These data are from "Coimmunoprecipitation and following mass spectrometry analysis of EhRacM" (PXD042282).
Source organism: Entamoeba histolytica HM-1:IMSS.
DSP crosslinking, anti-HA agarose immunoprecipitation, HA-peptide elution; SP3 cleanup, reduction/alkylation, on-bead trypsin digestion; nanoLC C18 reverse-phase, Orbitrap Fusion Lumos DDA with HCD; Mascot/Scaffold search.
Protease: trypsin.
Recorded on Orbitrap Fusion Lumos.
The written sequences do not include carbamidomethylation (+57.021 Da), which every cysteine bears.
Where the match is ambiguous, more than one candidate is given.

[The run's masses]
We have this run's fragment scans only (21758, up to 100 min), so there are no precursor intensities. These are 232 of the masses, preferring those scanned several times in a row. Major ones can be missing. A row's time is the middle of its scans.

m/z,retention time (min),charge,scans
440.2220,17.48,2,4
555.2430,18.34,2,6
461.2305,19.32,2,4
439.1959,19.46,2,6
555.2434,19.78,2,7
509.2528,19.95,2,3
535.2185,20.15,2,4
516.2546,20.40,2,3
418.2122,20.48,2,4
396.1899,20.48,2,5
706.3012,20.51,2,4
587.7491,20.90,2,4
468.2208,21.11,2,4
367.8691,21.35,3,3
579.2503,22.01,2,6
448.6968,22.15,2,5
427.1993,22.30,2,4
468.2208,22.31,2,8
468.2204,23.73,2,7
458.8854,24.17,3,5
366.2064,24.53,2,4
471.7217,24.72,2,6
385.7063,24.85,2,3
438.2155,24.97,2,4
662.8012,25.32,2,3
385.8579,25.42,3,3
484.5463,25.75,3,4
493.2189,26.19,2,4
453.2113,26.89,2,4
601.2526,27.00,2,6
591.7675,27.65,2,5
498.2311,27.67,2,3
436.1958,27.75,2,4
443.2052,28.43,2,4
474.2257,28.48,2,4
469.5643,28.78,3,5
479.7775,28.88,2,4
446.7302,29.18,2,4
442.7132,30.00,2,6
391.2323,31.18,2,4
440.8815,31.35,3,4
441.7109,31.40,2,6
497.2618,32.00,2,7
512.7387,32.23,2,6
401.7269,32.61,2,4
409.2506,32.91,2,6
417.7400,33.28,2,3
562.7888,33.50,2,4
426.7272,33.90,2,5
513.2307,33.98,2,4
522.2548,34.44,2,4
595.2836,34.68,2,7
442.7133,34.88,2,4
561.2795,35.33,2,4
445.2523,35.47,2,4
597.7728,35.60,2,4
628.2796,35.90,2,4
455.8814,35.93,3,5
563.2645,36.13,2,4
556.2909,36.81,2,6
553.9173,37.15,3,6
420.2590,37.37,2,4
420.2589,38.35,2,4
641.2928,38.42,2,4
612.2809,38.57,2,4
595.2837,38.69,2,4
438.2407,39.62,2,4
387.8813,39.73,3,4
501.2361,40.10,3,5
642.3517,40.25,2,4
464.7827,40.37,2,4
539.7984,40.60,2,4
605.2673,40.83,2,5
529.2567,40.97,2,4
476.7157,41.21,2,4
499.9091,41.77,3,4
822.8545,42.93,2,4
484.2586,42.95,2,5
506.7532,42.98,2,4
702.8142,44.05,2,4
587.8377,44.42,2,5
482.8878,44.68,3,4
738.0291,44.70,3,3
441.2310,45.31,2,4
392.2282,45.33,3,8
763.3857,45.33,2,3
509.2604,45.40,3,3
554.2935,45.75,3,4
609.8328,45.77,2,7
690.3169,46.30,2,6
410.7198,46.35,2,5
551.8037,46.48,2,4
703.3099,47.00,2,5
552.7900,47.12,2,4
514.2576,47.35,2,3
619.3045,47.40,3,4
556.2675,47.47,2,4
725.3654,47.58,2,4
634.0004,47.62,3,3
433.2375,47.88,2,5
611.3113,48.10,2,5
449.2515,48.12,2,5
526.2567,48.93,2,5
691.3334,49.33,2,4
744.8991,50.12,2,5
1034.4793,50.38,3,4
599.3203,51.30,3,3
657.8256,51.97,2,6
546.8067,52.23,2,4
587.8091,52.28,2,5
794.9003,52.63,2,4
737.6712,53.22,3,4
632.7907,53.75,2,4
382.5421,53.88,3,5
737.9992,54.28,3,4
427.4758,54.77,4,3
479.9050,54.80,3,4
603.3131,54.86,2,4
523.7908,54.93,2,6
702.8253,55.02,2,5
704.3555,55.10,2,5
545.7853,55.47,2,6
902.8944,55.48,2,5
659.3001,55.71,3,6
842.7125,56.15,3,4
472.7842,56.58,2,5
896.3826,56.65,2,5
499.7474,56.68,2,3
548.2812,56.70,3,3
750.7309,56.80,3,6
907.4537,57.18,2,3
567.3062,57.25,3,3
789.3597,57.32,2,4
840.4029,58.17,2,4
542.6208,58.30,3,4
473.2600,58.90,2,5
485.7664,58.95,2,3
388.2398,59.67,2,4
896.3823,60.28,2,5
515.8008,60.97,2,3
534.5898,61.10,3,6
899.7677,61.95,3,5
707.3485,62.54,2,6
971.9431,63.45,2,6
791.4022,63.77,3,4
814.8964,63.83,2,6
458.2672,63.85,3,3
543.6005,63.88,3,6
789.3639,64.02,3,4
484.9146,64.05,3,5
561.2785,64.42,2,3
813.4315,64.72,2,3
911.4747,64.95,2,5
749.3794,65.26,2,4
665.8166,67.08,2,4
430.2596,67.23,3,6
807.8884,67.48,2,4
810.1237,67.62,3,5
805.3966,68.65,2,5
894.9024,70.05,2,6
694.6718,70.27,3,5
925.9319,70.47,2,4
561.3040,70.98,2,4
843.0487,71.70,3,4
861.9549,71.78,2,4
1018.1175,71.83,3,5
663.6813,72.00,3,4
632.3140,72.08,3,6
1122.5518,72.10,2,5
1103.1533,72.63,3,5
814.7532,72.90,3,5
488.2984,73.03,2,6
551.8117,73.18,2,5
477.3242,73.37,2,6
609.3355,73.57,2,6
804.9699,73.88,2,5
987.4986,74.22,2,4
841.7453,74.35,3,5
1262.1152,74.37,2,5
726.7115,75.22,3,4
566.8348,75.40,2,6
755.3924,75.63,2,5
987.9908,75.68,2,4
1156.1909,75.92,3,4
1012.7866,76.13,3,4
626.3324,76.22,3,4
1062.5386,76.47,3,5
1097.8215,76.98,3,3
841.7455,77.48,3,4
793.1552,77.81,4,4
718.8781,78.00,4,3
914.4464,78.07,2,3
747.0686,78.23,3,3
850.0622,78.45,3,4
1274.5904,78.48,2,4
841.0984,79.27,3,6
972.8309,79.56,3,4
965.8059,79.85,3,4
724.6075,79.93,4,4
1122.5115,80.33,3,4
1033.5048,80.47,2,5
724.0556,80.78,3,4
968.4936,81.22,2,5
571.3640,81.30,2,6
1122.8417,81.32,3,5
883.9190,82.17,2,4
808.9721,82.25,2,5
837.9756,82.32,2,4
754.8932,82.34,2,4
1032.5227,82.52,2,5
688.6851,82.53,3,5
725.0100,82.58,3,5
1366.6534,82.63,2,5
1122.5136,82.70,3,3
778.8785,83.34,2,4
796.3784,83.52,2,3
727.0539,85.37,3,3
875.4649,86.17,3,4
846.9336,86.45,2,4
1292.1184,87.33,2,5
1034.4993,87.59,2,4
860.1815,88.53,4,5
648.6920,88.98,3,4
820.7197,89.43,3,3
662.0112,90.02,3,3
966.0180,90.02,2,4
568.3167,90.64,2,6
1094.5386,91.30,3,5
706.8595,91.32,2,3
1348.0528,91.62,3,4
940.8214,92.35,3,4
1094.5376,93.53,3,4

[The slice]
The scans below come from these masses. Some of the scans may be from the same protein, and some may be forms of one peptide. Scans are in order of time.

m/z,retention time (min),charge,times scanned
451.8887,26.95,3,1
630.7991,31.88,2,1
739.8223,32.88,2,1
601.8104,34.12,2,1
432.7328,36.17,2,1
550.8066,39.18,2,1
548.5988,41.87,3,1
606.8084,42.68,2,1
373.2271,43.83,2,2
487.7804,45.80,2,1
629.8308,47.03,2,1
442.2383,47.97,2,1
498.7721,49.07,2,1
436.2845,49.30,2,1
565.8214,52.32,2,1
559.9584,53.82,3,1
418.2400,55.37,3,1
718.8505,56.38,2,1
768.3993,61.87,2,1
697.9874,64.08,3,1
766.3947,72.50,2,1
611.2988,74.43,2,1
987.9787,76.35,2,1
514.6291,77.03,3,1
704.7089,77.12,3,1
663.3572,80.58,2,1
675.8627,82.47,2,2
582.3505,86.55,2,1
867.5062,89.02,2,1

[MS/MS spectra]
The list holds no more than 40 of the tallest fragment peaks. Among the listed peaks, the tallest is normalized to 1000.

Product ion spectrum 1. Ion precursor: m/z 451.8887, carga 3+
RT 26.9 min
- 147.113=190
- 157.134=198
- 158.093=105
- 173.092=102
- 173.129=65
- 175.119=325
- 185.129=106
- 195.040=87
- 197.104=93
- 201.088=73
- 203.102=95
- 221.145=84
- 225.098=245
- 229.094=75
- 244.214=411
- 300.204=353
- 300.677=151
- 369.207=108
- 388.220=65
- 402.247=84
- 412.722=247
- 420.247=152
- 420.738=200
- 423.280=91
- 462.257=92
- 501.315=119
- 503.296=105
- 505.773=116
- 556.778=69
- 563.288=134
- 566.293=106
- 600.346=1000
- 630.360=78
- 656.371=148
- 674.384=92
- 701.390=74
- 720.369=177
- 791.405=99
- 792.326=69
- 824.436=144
Fragment assignments: 175.12 = y1 +R; 503.30 = y4 +SIQ; 600.35 = y5 +P; 300.68 = y5++; 369.21 = y6++ +H; 824.44 = y7 +S; 412.72 = y7++; 462.26 = y8++ +V; 505.77 = y9++ +S; 563.29 = y10++ +D; 229.09 = b2 +NN; 158.09 = y1-NH3; 197.10 = internal SH-CO; 225.10 = internal SH
Match: NNDSVSHPSIQR
Probability correct: 0.99

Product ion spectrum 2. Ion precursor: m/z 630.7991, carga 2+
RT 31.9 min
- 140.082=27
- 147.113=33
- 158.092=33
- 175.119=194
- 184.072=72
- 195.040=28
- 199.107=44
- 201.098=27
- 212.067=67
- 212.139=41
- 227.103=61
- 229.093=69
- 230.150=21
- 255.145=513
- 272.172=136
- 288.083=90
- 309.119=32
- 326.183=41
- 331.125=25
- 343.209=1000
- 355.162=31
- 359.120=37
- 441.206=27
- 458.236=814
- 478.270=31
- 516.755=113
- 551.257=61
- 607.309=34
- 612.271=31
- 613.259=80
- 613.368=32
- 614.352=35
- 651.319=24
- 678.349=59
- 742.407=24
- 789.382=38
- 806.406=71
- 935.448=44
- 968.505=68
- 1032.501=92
Fragment assignments: 147.11 = y1 +K; 478.27 = y4 +AM[Oxidation]I; 607.31 = y5 +E; 678.35 = y6 +A; 806.41 = y7 +Q; 935.45 = y8 +E; 1032.50 = y9 +P; 516.76 = y9++; 229.09 = b2 +NN; 614.35 = y6-CH4SO; 742.41 = y7-CH4SO; 789.38 = y7-NH3; 968.51 = y9-CH4SO; 212.07 = b2-NH3; 309.12 = b3-NH3; 201.10 = a2
Match: NNPEQAEAM[Oxidation]IK
Probability correct: 0.99

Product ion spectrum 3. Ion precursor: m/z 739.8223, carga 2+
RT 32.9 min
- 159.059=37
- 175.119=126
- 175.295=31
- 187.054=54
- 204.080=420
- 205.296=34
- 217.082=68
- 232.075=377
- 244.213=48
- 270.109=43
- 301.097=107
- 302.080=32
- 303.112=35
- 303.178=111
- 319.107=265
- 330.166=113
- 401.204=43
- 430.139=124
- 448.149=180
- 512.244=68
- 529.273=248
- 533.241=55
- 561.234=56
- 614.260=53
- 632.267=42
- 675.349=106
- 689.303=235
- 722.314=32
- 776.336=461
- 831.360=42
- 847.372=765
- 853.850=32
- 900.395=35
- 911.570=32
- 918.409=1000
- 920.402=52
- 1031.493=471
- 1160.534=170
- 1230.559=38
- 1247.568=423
Fragment assignments: 175.12 = y1 +R; 303.18 = y2 +Q; 529.27 = y4 +PE; 689.30 = y5 +C; 776.34 = y6 +S; 847.37 = y7 +A; 918.41 = y8 +A; 1031.49 = y9 +L; 1160.53 = y10 +E; 1247.57 = y11 +S; 232.08 = b2 +CA; 319.11 = b3 +S; 448.15 = b4 +E; 561.23 = b5 +L; 632.27 = b6 +A; 512.24 = y4-NH3; 900.40 = y8-H2O; 301.10 = b3-H2O; 430.14 = b4-H2O; 614.26 = b6-H2O; 204.08 = a2; 533.24 = a5; 217.08 = internal SE; 330.17 = internal SEL; 401.20 = internal ASEL
Match: CASELAASCPEQR
Probability correct: 0.99

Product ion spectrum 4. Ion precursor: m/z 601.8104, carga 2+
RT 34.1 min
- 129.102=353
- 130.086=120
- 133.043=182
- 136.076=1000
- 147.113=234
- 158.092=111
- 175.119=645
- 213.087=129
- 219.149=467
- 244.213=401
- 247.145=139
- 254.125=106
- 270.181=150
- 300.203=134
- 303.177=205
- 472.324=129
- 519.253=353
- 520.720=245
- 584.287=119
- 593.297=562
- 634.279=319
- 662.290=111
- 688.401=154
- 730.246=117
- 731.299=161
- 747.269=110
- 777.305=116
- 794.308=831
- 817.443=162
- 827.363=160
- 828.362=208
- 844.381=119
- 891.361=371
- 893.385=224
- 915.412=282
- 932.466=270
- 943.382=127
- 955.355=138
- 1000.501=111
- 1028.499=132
Fragment assignments: 175.12 = y1 +R; 472.32 = y4 +LAI; 688.40 = y6 +SE; 817.44 = y7 +E; 932.47 = y8 +D; 731.30 = b6; 844.38 = b7 +L; 915.41 = b8 +A; 1028.50 = b9 +I; 158.09 = y1-NH3; 254.13 = b2-NH3; 827.36 = b7-NH3; 1000.50 = a9; 593.30 = prec-NH3++
Match: NRDESELAIR
Probability correct: 0.99

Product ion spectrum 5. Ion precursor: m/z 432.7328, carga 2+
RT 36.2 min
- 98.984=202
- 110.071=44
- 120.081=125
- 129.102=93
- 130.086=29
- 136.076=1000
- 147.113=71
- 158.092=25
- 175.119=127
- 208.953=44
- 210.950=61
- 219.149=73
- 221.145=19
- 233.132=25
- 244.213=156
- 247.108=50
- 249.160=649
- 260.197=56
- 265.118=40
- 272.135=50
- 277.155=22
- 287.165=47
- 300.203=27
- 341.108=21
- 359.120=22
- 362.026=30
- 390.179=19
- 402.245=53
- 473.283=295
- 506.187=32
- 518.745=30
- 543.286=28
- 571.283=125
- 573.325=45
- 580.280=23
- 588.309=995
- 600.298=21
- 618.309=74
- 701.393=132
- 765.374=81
Fragment assignments: 175.12 = y1 +R; 618.31 = y5; 765.37 = y6 +F; 158.09 = y1-NH3; 600.30 = y5-H2O; 219.15 = a2; 120.08 = imm(F)
Match: VFEDAKR
Probability correct: 0.50

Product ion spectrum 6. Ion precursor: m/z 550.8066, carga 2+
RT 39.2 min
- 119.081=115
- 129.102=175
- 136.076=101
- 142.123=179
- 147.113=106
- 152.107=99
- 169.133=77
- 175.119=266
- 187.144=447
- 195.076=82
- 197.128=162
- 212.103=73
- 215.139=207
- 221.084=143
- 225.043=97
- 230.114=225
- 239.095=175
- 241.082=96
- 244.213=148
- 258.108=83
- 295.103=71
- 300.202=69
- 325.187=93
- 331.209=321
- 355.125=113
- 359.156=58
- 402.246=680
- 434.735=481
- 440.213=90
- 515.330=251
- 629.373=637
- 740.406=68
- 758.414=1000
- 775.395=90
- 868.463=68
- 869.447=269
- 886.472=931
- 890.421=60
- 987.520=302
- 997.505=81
Fragment assignments: 175.12 = y1 +R; 331.21 = y3 +GV; 402.25 = y4 +A; 515.33 = y5 +I; 629.37 = y6 +N; 758.41 = y7 +E; 886.47 = y8 +Q; 987.52 = y9 +T; 215.14 = b2 +LT; 740.41 = y7-H2O; 868.46 = y8-H2O; 869.45 = y8-NH3; 434.74 = y8-H2O++; 197.13 = b2-H2O; 325.19 = b3-H2O; 187.14 = a2; 212.10 = internal TQ-H2O; 230.11 = internal TQ; 258.11 = internal QE; 359.16 = internal TQE
Match: LTQENIAGVR
Probability correct: 0.99

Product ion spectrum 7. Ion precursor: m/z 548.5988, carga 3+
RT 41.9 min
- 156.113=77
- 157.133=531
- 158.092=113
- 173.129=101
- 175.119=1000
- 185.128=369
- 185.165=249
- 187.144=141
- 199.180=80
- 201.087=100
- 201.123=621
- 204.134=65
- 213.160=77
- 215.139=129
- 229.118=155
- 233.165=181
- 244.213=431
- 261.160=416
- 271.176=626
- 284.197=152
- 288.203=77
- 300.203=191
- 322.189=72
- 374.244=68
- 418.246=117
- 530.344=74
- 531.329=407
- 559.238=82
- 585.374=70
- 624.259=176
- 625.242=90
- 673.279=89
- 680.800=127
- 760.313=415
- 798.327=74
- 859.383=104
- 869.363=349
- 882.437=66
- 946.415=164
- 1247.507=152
Fragment assignments: 175.12 = y1 +R; 559.24 = y4 +SCH; 673.28 = y5 +N; 760.31 = y6 +S; 859.38 = y7 +V; 946.42 = y8 +S; 1247.51 = y11 +GDE; 624.26 = y11++; 680.80 = y12++ +L; 185.13 = b2 +AI; 284.20 = b3 +V; 158.09 = y1-NH3; 157.13 = a2; 185.17 = internal IV-CO; 213.16 = internal IV
Match: AIVLGDESVSNSCHR
Probability correct: 0.99

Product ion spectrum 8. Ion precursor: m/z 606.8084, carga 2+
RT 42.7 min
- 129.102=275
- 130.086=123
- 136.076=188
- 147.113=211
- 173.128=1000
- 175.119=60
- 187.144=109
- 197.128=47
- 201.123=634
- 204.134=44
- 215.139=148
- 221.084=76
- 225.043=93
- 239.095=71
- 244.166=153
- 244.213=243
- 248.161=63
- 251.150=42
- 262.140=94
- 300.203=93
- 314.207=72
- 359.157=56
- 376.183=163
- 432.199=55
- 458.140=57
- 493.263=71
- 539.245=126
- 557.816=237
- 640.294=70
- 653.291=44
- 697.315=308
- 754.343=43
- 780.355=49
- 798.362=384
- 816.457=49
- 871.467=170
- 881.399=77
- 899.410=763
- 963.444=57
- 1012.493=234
Fragment assignments: 147.11 = y1 +K; 262.14 = y2 +D; 376.18 = y3 +N; 539.25 = y4 +Y; 640.29 = y5 +T; 697.32 = y6 +G; 798.36 = y7 +T; 899.41 = y8 +T; 1012.49 = y9 +I; 201.12 = b2 +SL; 314.21 = b3 +I; 129.10 = y1-H2O; 130.09 = y1-NH3; 359.16 = y3-NH3; 780.36 = y7-H2O; 881.40 = y8-H2O; 173.13 = a2; 187.14 = internal IT-CO; 197.13 = internal IT-H2O; 215.14 = internal IT; 136.08 = imm(Y)
Match: SLITTGTYNDK
Probability correct: 0.99

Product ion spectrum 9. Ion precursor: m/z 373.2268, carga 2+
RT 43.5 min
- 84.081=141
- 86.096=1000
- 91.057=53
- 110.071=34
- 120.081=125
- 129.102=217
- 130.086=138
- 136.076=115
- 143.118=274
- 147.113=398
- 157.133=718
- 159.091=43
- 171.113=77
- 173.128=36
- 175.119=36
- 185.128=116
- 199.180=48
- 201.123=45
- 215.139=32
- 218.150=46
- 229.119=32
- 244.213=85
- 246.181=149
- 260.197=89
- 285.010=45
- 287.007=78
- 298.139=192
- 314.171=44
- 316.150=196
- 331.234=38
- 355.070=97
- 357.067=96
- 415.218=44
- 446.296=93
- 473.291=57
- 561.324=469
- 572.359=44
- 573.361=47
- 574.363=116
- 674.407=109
Fragment assignments: 147.11 = y1 +K; 246.18 = y2 +V; 446.30 = y4 +SL; 561.32 = y5 +D; 674.41 = y6 +L; 185.13 = b2 +AL; 129.10 = y1-H2O; 130.09 = y1-NH3; 215.14 = y4-NH3++; 157.13 = a2; 173.13 = internal SL-CO; 201.12 = internal SL; 229.12 = internal LD; 298.14 = internal LDS-H2O; 316.15 = internal LDS; 415.22 = internal DSLV; 84.08 = imm(K-NH3); 86.10 = imm(L/I)
Match: ALDSLVK
Probability correct: 0.98

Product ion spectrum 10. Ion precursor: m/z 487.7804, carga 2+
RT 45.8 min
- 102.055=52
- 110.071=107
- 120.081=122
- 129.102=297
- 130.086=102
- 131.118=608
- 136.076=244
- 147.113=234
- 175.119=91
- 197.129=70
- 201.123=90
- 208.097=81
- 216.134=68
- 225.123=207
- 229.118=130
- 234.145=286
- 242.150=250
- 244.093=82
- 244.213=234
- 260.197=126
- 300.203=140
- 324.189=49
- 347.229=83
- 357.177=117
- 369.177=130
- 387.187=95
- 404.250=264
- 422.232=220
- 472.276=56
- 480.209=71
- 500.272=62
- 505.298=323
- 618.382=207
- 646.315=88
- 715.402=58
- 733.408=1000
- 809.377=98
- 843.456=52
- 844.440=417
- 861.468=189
Fragment assignments: 147.11 = y1 +K; 234.15 = y2 +S; 347.23 = y3 +L; 404.25 = y4 +G; 505.30 = y5 +T; 618.38 = y6 +L; 733.41 = y7 +D; 861.47 = y8 +Q; 242.15 = b2 +LQ; 357.18 = b3 +D; 129.10 = y1-H2O; 130.09 = y1-NH3; 216.13 = y2-H2O; 715.40 = y7-H2O; 843.46 = y8-H2O; 844.44 = y8-NH3; 422.23 = y8-H2O++; 225.12 = b2-NH3; 201.12 = internal LS; 229.12 = internal DL; 244.09 = internal QD; 387.19 = internal DLTG
Match: LQDLTGLSK
Probability correct: 0.99

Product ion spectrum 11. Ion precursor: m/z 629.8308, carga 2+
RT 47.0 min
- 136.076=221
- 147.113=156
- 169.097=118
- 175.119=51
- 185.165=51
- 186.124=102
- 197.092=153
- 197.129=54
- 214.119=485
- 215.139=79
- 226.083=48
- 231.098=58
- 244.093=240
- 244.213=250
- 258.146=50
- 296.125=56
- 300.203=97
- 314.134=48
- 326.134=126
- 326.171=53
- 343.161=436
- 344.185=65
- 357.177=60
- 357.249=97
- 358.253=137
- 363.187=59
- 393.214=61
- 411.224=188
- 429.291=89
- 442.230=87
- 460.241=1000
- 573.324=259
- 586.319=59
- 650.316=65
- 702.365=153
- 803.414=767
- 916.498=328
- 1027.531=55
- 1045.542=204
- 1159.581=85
Fragment assignments: 147.11 = y1 +K; 363.19 = y3 +SE; 460.24 = y4 +P; 573.32 = y5 +L; 702.37 = y6 +E; 803.41 = y7 +T; 916.50 = y8 +I; 1045.54 = y9 +E; 1159.58 = y10 +N; 214.12 = b2 +VN; 343.16 = b3 +E; 258.15 = y2-H2O; 442.23 = y4-H2O; 1027.53 = y9-H2O; 197.09 = b2-NH3; 326.13 = b3-NH3; 186.12 = a2; 197.13 = internal IT-H2O; 215.14 = internal IT; 226.08 = internal NE-H2O; 231.10 = internal TE; 244.09 = internal NE; 296.13 = internal PSE-H2O; 314.13 = internal PSE; 357.18 = internal NEI
Match: VNEITELPSEK
Probability correct: 0.99

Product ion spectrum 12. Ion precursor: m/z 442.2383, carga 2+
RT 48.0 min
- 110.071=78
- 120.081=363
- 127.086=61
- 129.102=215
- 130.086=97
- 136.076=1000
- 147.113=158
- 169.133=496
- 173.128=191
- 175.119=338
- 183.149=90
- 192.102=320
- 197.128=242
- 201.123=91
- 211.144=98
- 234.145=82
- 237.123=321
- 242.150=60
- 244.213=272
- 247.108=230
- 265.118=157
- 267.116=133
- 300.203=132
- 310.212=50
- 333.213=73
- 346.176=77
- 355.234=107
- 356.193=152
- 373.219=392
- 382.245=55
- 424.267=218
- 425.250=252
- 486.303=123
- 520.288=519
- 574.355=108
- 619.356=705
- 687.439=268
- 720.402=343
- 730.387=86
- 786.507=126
Fragment assignments: 175.12 = y1 +R; 373.22 = y3 +PT; 520.29 = y4 +F; 619.36 = y5 +V; 720.40 = y6 +T; 265.12 = b2 +YT; 356.19 = y3-NH3; 247.11 = b2-H2O; 346.18 = b3-H2O; 237.12 = a2; 173.13 = internal TV-CO; 201.12 = internal TV; 120.08 = imm(F); 136.08 = imm(Y)
Match: YTVFPTR
Probability correct: 0.99

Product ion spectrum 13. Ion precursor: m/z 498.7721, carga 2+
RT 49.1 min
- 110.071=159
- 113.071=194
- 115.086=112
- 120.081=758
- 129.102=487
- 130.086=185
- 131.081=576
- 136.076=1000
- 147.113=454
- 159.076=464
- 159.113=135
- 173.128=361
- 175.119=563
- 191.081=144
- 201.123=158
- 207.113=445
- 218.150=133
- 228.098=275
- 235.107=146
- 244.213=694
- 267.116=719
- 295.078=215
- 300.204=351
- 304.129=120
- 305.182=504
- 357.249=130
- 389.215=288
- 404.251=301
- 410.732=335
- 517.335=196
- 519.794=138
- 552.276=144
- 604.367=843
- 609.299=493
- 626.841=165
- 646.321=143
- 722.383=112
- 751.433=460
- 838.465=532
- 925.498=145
Fragment assignments: 147.11 = y1 +K; 218.15 = y2 +A; 305.18 = y3 +S; 404.25 = y4 +V; 517.34 = y5 +L; 604.37 = y6 +S; 751.43 = y7 +F; 838.47 = y8 +S; 925.50 = y9 +S; 159.08 = b2 +AS; 129.10 = y1-H2O; 130.09 = y1-NH3; 201.12 = y2-NH3; 410.73 = y8-H2O++; 228.10 = b3-H2O; 131.08 = a2; 207.11 = internal SF-CO; 235.11 = internal SF; 120.08 = imm(F)
Match: ASSFSLVSAK
Probability correct: 0.99

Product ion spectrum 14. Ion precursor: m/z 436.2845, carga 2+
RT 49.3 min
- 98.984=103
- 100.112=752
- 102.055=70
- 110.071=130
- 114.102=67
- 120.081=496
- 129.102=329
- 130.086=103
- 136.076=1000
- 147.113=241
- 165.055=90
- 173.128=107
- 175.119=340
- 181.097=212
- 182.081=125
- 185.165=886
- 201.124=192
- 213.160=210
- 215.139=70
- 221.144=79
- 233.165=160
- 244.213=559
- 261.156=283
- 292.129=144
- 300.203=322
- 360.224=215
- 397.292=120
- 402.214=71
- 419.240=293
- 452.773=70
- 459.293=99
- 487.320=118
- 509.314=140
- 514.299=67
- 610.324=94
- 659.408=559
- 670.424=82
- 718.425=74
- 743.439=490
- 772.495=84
Fragment assignments: 147.11 = y1 +K; 261.16 = y2 +N; 360.22 = y3 +V; 459.29 = y4 +V; 659.41 = y6 +SL; 772.50 = y7 +I; 213.16 = b2 +VI; 129.10 = y1-H2O; 130.09 = y1-NH3; 185.17 = a2
Match: VISLVVNK
Probability correct: 0.99

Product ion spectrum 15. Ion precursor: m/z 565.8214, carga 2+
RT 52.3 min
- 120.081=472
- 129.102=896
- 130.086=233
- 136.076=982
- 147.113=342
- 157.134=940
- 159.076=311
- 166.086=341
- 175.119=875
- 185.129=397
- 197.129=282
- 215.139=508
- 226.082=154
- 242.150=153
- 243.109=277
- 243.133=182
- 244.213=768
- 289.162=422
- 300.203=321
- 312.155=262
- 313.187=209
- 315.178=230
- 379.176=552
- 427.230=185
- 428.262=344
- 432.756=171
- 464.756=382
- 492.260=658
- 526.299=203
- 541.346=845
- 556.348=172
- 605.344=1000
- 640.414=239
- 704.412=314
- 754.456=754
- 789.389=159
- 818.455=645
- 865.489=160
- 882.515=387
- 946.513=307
Fragment assignments: 175.12 = y1 +R; 379.18 = y3 +GM[Oxidation]; 492.26 = y4 +I; 605.34 = y5 +I; 704.41 = y6 +V; 818.46 = y7 +N; 946.51 = y8 +Q; 185.13 = b2 +AL; 313.19 = b3 +Q; 427.23 = b4 +N; 526.30 = b5 +V; 315.18 = y3-CH4SO; 428.26 = y4-CH4SO; 541.35 = y5-CH4SO; 640.41 = y6-CH4SO; 754.46 = y7-CH4SO; 882.52 = y8-CH4SO; 157.13 = a2
Match: ALQNVIIGM[Oxidation]R
Probability correct: 0.99

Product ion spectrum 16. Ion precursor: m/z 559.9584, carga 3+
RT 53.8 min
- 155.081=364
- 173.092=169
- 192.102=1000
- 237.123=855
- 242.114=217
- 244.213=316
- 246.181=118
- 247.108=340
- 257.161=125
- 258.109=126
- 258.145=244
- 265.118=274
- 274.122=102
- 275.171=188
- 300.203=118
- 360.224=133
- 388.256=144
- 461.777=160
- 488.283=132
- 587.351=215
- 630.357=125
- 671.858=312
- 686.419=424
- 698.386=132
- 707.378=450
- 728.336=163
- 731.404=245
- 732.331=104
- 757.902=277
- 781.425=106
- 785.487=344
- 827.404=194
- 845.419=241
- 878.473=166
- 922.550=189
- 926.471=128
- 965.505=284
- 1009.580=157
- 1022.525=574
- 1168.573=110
Fragment assignments: 246.18 = y2 +VK; 360.22 = y3 +N; 488.28 = y4 +Q; 587.35 = y5 +V; 686.42 = y6 +V; 785.49 = y7 +V; 922.55 = y8 +H; 461.78 = y8++; 1009.58 = y9 +S; 671.86 = y12++ +GEF; 707.38 = y13++ +A; 757.90 = y14++ +T; 265.12 = b2 +YT; 247.11 = b2-H2O; 237.12 = a2; 155.08 = internal TA-H2O; 173.09 = internal TA; 258.11 = internal AGE
Match: YTAGEFSHVVVQNVK
Probability correct: 0.99

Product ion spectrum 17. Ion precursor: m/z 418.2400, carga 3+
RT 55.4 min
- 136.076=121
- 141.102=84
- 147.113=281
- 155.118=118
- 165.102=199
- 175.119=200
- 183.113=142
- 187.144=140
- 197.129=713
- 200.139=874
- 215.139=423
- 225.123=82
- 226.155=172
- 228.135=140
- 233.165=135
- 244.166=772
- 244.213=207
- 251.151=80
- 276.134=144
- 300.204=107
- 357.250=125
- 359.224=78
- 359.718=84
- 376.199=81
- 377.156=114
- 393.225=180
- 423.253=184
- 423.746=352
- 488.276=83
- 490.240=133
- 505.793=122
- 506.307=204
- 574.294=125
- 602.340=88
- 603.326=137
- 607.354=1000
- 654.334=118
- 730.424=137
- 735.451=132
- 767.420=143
Fragment assignments: 147.11 = y1 +K; 244.17 = y2 +P; 357.25 = y3 +L; 735.45 = y6 +QHL; 505.79 = y8++ +FQ; 226.16 = y2-H2O; 359.72 = y6-NH3++; 423.75 = y7-NH3++; 225.12 = b2-H2O; 215.14 = a2
Match: ELFQQHLLPK
Probability correct: 0.99

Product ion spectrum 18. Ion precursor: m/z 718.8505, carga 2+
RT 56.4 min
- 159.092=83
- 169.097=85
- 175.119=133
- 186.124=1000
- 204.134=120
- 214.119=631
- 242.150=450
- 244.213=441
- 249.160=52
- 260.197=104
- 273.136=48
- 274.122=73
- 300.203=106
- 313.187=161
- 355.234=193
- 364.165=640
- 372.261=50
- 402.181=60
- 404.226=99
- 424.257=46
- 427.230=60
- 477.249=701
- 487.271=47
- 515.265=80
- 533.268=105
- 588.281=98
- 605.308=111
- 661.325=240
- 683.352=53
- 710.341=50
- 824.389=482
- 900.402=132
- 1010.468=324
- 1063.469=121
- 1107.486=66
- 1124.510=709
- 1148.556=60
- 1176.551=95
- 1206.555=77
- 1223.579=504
Fragment assignments: 175.12 = y1 +R; 404.23 = y3 +TQ; 533.27 = y4 +E; 661.33 = y5 +Q; 824.39 = y6 +Y; 1010.47 = y7 +W; 1124.51 = y8 +N; 1223.58 = y9 +V; 214.12 = b2 +NV; 313.19 = b3 +V; 427.23 = b4 +N; 1107.49 = y8-NH3; 1206.56 = y9-NH3; 186.12 = a2; 710.34 = prec-NH3++; 159.09 = imm(W)
Match: NVVNWYQETQR
Probability correct: 0.99

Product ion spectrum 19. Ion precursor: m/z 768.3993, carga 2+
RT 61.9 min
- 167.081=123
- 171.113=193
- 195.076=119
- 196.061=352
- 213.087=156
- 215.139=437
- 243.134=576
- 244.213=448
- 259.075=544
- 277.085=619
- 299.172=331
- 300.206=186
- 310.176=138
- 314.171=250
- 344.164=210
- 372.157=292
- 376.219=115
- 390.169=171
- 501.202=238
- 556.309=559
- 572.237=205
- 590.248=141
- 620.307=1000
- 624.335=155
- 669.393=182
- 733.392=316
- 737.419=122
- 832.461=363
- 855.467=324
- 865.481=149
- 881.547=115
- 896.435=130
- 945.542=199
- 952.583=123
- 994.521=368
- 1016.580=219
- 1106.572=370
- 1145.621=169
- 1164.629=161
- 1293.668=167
Fragment assignments: 310.18 = y2 +YK; 624.34 = y5 +NSI; 737.42 = y6 +I; 865.48 = y7 +Q; 994.52 = y8 +E; 1164.63 = y10 +GI; 1293.67 = y11 +E; 243.13 = b2 +LE; 215.14 = a2
Match: LEEGIEQINSIYK
Probability correct: 0.99

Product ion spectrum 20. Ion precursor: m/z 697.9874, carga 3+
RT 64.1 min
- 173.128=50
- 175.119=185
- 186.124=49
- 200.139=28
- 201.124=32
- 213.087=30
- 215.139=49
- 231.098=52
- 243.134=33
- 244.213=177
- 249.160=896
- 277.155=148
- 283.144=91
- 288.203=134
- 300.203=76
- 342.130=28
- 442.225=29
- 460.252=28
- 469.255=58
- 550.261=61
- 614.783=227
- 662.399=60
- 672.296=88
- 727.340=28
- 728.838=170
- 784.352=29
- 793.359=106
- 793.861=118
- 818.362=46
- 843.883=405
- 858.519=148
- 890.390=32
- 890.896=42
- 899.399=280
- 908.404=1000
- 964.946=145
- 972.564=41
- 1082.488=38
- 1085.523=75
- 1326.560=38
Fragment assignments: 175.12 = y1 +R; 469.26 = y3 +FF; 727.34 = y5 +EE; 442.23 = y6++ +R; 550.26 = y8++ +SE; 614.78 = y9++ +E; 672.30 = y10++ +D; 728.84 = y11++ +L; 793.36 = y12++ +E; 843.88 = y13++ +T; 908.40 = y14++ +E; 964.95 = y15++ +I; 277.16 = b2 +YI; 1082.49 = y8-NH3; 1326.56 = y10-NH3; 784.35 = y12-H2O++; 899.40 = y14-H2O++; 249.16 = a2; 213.09 = internal ET-H2O; 215.14 = internal IE-CO; 231.10 = internal ET; 243.13 = internal IE; 793.86 = y12++ M+1
Match: YIETELDESEREEFFR
Probability correct: 0.99

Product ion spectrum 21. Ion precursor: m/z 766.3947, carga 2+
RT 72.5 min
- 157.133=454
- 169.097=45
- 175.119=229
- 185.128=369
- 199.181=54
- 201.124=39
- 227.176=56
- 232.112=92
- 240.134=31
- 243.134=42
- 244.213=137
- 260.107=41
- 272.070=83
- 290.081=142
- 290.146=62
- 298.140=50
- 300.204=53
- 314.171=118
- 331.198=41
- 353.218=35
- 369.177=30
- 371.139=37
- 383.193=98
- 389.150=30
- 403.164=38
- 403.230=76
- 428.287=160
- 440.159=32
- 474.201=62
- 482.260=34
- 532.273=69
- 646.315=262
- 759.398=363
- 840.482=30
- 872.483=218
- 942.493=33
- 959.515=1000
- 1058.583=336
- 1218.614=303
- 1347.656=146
Fragment assignments: 175.12 = y1 +R; 290.15 = y2 +D; 403.23 = y3 +I; 532.27 = y4 +E; 646.32 = y5 +N; 759.40 = y6 +L; 872.48 = y7 +L; 959.52 = y8 +S; 1058.58 = y9 +V; 1218.61 = y10 +C; 1347.66 = y11 +E; 185.13 = b2 +AL; 314.17 = b3 +E; 474.20 = b4 +C; 942.49 = y8-NH3; 157.13 = a2; 199.18 = internal LL-CO; 201.12 = internal SL; 227.18 = internal LL; 232.11 = internal CV-CO; 243.13 = internal LE; 260.11 = internal CV; 272.07 = internal EC-H2O; 290.08 = internal EC; 371.14 = internal ECV-H2O; 389.15 = internal ECV; 403.16 = internal LEC
Match: ALECVSLLNEIDR
Probability correct: 0.99

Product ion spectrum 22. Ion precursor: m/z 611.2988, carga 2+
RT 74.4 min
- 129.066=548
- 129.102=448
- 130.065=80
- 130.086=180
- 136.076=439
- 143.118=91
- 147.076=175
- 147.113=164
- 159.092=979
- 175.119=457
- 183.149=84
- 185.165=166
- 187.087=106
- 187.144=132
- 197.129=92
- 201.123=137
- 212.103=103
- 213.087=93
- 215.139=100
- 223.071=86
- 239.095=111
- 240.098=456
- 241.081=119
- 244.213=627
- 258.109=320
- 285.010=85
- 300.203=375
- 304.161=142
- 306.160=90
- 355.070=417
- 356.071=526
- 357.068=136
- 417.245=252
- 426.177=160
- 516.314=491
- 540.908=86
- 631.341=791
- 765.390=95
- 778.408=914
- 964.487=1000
Fragment assignments: 175.12 = y1 +R; 304.16 = y2 +E; 417.25 = y3 +L; 516.31 = y4 +V; 631.34 = y5 +D; 778.41 = y6 +F; 964.49 = y7 +W; 258.11 = b2 +EQ; 240.10 = b2-H2O; 241.08 = b2-NH3; 426.18 = b3-H2O; 159.09 = imm(W)
Match: EQWFDVLER
Probability correct: 0.99

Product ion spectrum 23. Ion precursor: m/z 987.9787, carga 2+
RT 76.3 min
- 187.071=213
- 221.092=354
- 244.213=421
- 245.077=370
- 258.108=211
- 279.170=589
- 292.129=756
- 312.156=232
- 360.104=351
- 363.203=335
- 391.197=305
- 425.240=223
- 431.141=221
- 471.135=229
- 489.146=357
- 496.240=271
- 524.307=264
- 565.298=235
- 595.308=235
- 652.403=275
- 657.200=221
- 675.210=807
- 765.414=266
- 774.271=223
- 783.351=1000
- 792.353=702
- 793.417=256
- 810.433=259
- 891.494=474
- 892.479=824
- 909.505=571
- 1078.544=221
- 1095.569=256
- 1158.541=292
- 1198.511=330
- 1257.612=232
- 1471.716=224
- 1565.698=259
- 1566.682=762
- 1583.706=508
Fragment assignments: 279.17 = y2 +IF; 258.11 = b2 +QE; 810.43 = b7; 909.51 = b8 +V; 1095.57 = b10 +GE; 1583.71 = b14; 792.35 = b14++; 565.30 = b5-NH3; 793.42 = b7-NH3; 891.49 = b8-H2O; 892.48 = b8-NH3; 1078.54 = b10-NH3; 1565.70 = b14-H2O; 1566.68 = b14-NH3; 783.35 = b14-H2O++; 187.07 = internal GE; 245.08 = internal ED; 312.16 = internal PVD; 360.10 = internal DED; 425.24 = internal PVDL; 431.14 = internal GEED; 489.15 = internal EDED; 524.31 = internal PVDLV
Match: QEKPVDLVGEEDEDIIF
Probability correct: 0.90

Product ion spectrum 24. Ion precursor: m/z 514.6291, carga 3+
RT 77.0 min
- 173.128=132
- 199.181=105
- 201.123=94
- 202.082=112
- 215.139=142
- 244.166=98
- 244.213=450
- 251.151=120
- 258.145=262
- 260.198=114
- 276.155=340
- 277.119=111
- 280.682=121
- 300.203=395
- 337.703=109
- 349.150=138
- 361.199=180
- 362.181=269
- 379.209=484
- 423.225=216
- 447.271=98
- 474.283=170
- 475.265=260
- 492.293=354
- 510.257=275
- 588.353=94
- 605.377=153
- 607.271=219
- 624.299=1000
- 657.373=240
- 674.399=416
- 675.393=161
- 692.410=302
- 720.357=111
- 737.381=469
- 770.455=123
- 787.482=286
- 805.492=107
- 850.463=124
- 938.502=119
Fragment assignments: 276.16 = y2 +EK; 423.23 = y3 +F; 510.26 = y4 +S; 624.30 = y5 +N; 737.38 = y6 +I; 850.46 = y7 +L; 379.21 = b3 +QLH; 492.29 = b4 +I; 605.38 = b5 +I; 692.41 = b6 +S; 805.49 = b7 +L; 258.15 = y2-H2O; 607.27 = y5-NH3; 720.36 = y6-NH3; 361.20 = b3-H2O; 362.18 = b3-NH3; 474.28 = b4-H2O; 475.27 = b4-NH3; 588.35 = b5-NH3; 674.40 = b6-H2O; 337.70 = b6-H2O++; 787.48 = b7-H2O; 173.13 = internal IS-CO; 201.12 = internal IS; 202.08 = internal NS; 251.15 = internal LH; 277.12 = internal FE; 349.15 = internal NSF
Match: QLHIISLINSFEK
Probability correct: 0.99

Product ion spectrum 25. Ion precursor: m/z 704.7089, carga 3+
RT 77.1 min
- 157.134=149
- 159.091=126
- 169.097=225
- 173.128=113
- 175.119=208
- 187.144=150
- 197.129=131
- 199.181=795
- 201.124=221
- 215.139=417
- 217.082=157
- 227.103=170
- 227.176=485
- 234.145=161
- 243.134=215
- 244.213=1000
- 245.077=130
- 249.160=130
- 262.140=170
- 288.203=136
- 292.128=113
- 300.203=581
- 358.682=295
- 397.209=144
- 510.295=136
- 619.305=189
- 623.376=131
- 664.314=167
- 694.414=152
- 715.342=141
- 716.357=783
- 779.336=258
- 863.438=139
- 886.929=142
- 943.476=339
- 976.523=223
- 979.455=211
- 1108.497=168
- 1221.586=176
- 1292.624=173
Fragment assignments: 262.14 = y2 +DK; 664.31 = y6; 779.34 = y7 +D; 979.46 = y9 +TV; 1108.50 = y10 +E; 1221.59 = y11 +L; 1292.62 = y12 +A; 715.34 = y13++ +H; 886.93 = y16++ +TLE; 943.48 = y17++ +I; 227.18 = b2 +IL; 199.18 = a2
Match: ILITLEHALETVDSSEVDK
Probability correct: 0.99

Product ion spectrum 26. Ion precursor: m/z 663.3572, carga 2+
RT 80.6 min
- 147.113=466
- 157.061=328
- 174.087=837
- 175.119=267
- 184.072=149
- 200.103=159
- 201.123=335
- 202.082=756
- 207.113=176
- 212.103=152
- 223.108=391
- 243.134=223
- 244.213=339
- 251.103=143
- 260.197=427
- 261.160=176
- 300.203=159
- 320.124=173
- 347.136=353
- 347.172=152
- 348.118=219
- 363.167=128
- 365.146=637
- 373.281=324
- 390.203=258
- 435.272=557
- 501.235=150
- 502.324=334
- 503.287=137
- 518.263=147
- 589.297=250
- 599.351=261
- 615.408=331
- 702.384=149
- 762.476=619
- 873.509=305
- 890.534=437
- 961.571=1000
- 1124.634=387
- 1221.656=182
Fragment assignments: 147.11 = y1 +K; 260.20 = y2 +L; 373.28 = y3 +I; 502.32 = y4 +E; 615.41 = y5 +L; 762.48 = y6 +F; 890.53 = y7 +Q; 961.57 = y8 +A; 1124.63 = y9 +Y; 202.08 = b2 +NS; 365.15 = b3 +Y; 873.51 = y7-NH3; 184.07 = b2-H2O; 347.14 = b3-H2O; 348.12 = b3-NH3; 174.09 = a2; 200.10 = internal AQ; 223.11 = internal SY-CO; 243.13 = internal LE; 251.10 = internal SY; 261.16 = internal FL; 347.17 = internal AQF; 363.17 = internal YAQ; 390.20 = internal FLE; 503.29 = internal FLEI; 518.26 = internal QFLE
Match: NSYAQFLEILK
Probability correct: 0.99

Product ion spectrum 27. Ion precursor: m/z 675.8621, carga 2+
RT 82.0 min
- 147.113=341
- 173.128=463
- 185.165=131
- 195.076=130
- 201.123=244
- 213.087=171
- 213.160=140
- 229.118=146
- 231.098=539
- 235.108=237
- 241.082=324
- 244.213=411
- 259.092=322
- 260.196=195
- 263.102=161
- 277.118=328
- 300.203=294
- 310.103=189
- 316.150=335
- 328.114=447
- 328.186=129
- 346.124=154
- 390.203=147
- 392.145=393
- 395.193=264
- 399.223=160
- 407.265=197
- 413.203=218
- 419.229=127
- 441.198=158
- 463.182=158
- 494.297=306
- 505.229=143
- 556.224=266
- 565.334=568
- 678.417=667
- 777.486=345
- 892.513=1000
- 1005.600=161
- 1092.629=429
Fragment assignments: 147.11 = y1 +K; 260.20 = y2 +I; 407.27 = y3 +F; 494.30 = y4 +S; 565.33 = y5 +A; 678.42 = y6 +I; 777.49 = y7 +V; 892.51 = y8 +D; 1005.60 = y9 +I; 1092.63 = y10 +S; 259.09 = b2 +EE; 346.12 = b3 +S; 241.08 = b2-H2O; 328.11 = b3-H2O; 441.20 = b4-H2O; 556.22 = b5-H2O; 231.10 = a2; 173.13 = internal SI-CO; 185.17 = internal VI-CO; 201.12 = internal SI; 213.16 = internal VI; 229.12 = internal ID; 235.11 = internal SF; 316.15 = internal SID; 328.19 = internal IDV; 399.22 = internal DVIA; 419.23 = internal IASF
Match: EESIDVIASFIK
Probability correct: 0.99

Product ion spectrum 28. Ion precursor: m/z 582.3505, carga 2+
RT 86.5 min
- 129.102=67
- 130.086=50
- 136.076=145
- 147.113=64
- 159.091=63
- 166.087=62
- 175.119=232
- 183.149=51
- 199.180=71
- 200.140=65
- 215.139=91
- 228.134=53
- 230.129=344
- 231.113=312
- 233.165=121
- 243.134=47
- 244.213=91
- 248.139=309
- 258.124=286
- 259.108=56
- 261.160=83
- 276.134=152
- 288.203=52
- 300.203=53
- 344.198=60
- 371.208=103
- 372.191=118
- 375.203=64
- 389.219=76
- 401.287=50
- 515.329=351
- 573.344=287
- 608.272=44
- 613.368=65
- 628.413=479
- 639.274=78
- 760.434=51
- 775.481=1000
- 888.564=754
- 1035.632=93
Fragment assignments: 175.12 = y1 +R; 288.20 = y2 +L; 401.29 = y3 +I; 515.33 = y4 +N; 628.41 = y5 +L; 775.48 = y6 +F; 888.56 = y7 +I; 1035.63 = y8 +F; 276.13 = b2 +QF; 389.22 = b3 +I; 258.12 = b2-H2O; 259.11 = b2-NH3; 371.21 = b3-H2O; 372.19 = b3-NH3; 248.14 = a2; 573.34 = prec-H2O++; 200.14 = internal LN-CO; 228.13 = internal LN; 233.17 = internal FI-CO; 261.16 = internal FI; 375.20 = internal FLN
Match: QFIFLNILR
Probability correct: 0.99

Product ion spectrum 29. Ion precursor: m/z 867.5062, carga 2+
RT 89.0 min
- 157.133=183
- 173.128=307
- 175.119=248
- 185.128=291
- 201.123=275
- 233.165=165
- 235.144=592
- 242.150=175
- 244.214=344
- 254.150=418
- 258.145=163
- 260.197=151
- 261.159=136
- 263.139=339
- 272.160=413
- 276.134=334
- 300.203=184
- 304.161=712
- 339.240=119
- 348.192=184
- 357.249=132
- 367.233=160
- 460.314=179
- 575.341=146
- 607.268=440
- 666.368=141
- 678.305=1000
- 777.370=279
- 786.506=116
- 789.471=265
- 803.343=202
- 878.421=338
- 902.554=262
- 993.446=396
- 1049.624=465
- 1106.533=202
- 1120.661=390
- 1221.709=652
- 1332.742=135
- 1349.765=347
Fragment assignments: 260.20 = y2 +IK; 460.31 = y4 +TV; 575.34 = y5 +D; 789.47 = y7 +TL; 902.55 = y8 +L; 1049.62 = y9 +F; 1120.66 = y10 +A; 1221.71 = y11 +T; 1349.77 = y12 +Q; 185.13 = b2 +LA; 272.16 = b3 +S; 1332.74 = y12-NH3; 254.15 = b3-H2O; 367.23 = b4-H2O; 157.13 = a2
Match: LASLQTAFLTLDTVIK
Probability correct: 0.99

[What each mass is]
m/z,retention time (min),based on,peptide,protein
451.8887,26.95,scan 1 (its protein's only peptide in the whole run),NNDSVSHPSIQR,"Hemolysin-3, putative (C4M9P1) (rests on one peptide)"
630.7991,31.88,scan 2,NNPEQAEAM[Oxidation]IK,"Ccaat-box-binding transcription factor, putative (C4M8Q0)"
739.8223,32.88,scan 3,CASELAASCPEQR,"Ccaat-box-binding transcription factor, putative (C4M8Q0)"
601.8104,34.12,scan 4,NRDESELAIR,"Ccaat-box-binding transcription factor, putative (C4M8Q0)"
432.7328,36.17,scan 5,VFEDAKR (only a guess),"Spatacsin C-terminal domain-containing protein (C4LW31), if the peptide is right"
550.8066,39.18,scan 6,LTQENIAGVR,"V-type ATPase, D subunit, putative (C4M6Y9)"
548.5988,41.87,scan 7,AIVLGDESVSNSCHR,Ras family protein (C4M7R6)
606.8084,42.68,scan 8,SLITTGTYNDK,"Ccaat-box-binding transcription factor, putative (C4M8Q0)"
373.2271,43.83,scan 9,ALDSLVK,"V-type ATPase, D subunit, putative (C4M6Y9)"
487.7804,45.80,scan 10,LQDLTGLSK,"V-type ATPase, D subunit, putative (C4M6Y9)"
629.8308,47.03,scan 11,VNEITELPSEK,"Ccaat-box-binding transcription factor, putative (C4M8Q0)"
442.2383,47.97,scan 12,YTVFPTR,"V-type ATPase, D subunit, putative (C4M6Y9)"
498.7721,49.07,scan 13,ASSFSLVSAK,"V-type ATPase, D subunit, putative (C4M6Y9)"
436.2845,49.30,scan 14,VISLVVNK,"Ccaat-box-binding transcription factor, putative (C4M8Q0)"
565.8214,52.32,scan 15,ALQNVIIGM[Oxidation]R,"Ccaat-box-binding transcription factor, putative (C4M8Q0)"
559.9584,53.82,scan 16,YTAGEFSHVVVQNVK,"V-type ATPase, D subunit, putative (C4M6Y9)"
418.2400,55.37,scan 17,ELFQQHLLPK,"Ccaat-box-binding transcription factor, putative (C4M8Q0)"
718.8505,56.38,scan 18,NVVNWYQETQR,Ras family protein (C4M7R6)
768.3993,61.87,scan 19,LEEGIEQINSIYK,Spatacsin C-terminal domain-containing protein (C4LW31)
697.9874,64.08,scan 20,YIETELDESEREEFFR,"V-type ATPase, D subunit, putative (C4M6Y9)"
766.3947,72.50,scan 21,ALECVSLLNEIDR,"Ccaat-box-binding transcription factor, putative (C4M8Q0)"
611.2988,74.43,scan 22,EQWFDVLER,Spatacsin C-terminal domain-containing protein (C4LW31)
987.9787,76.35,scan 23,QEKPVDLVGEEDEDIIF,"V-type ATPase, D subunit, putative (C4M6Y9)"
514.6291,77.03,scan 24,QLHIISLINSFEK,Spatacsin C-terminal domain-containing protein (C4LW31)
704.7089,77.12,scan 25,ILITLEHALETVDSSEVDK,Spatacsin C-terminal domain-containing protein (C4LW31)
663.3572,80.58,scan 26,NSYAQFLEILK,"Ccaat-box-binding transcription factor, putative (C4M8Q0)"
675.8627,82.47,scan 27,EESIDVIASFIK,"Ccaat-box-binding transcription factor, putative (C4M8Q0)"
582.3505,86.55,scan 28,QFIFLNILR,"Ccaat-box-binding transcription factor, putative (C4M8Q0)"
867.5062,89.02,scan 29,LASLQTAFLTLDTVIK,"V-type ATPase, D subunit, putative (C4M6Y9)"

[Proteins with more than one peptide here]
- Scans 2, 3, 4, 8, 11, 14, 15, 17, 21, 26, 27 and 28: 12 peptides of Ccaat-box-binding transcription factor, putative (EHI_132370, C4M8Q0). These scans cover residues 60-70, 100-109, 113-122, 152-162, 179-191, 194-201, 264-274, 293-302, 333-345, 357-376 and 382-393 of its 718 residues.
- Scans 6, 9, 10, 12, 13, 16, 20, 23 and 29: 9 peptides of V-type ATPase, D subunit, putative (EHI_056390, C4M6Y9). These scans cover residues 6-12, 63-87, 95-104, 117-125, 140-162, 185-200 and 237-253 of its 253 residues.
- Scans 7 and 18: 2 peptides of Ras family protein (EHI_079250, C4M7R6). These scans cover residues 227-241 and 315-325 of its 474 residues.
- Scans 19, 22, 24 and 25: 4 peptides of Spatacsin C-terminal domain-containing protein (EHI_141850, C4LW31). These scans cover residues 37-49, 320-338, 1321-1329 and 1415-1427 of its 1939 residues. Scan 5 may belong here too.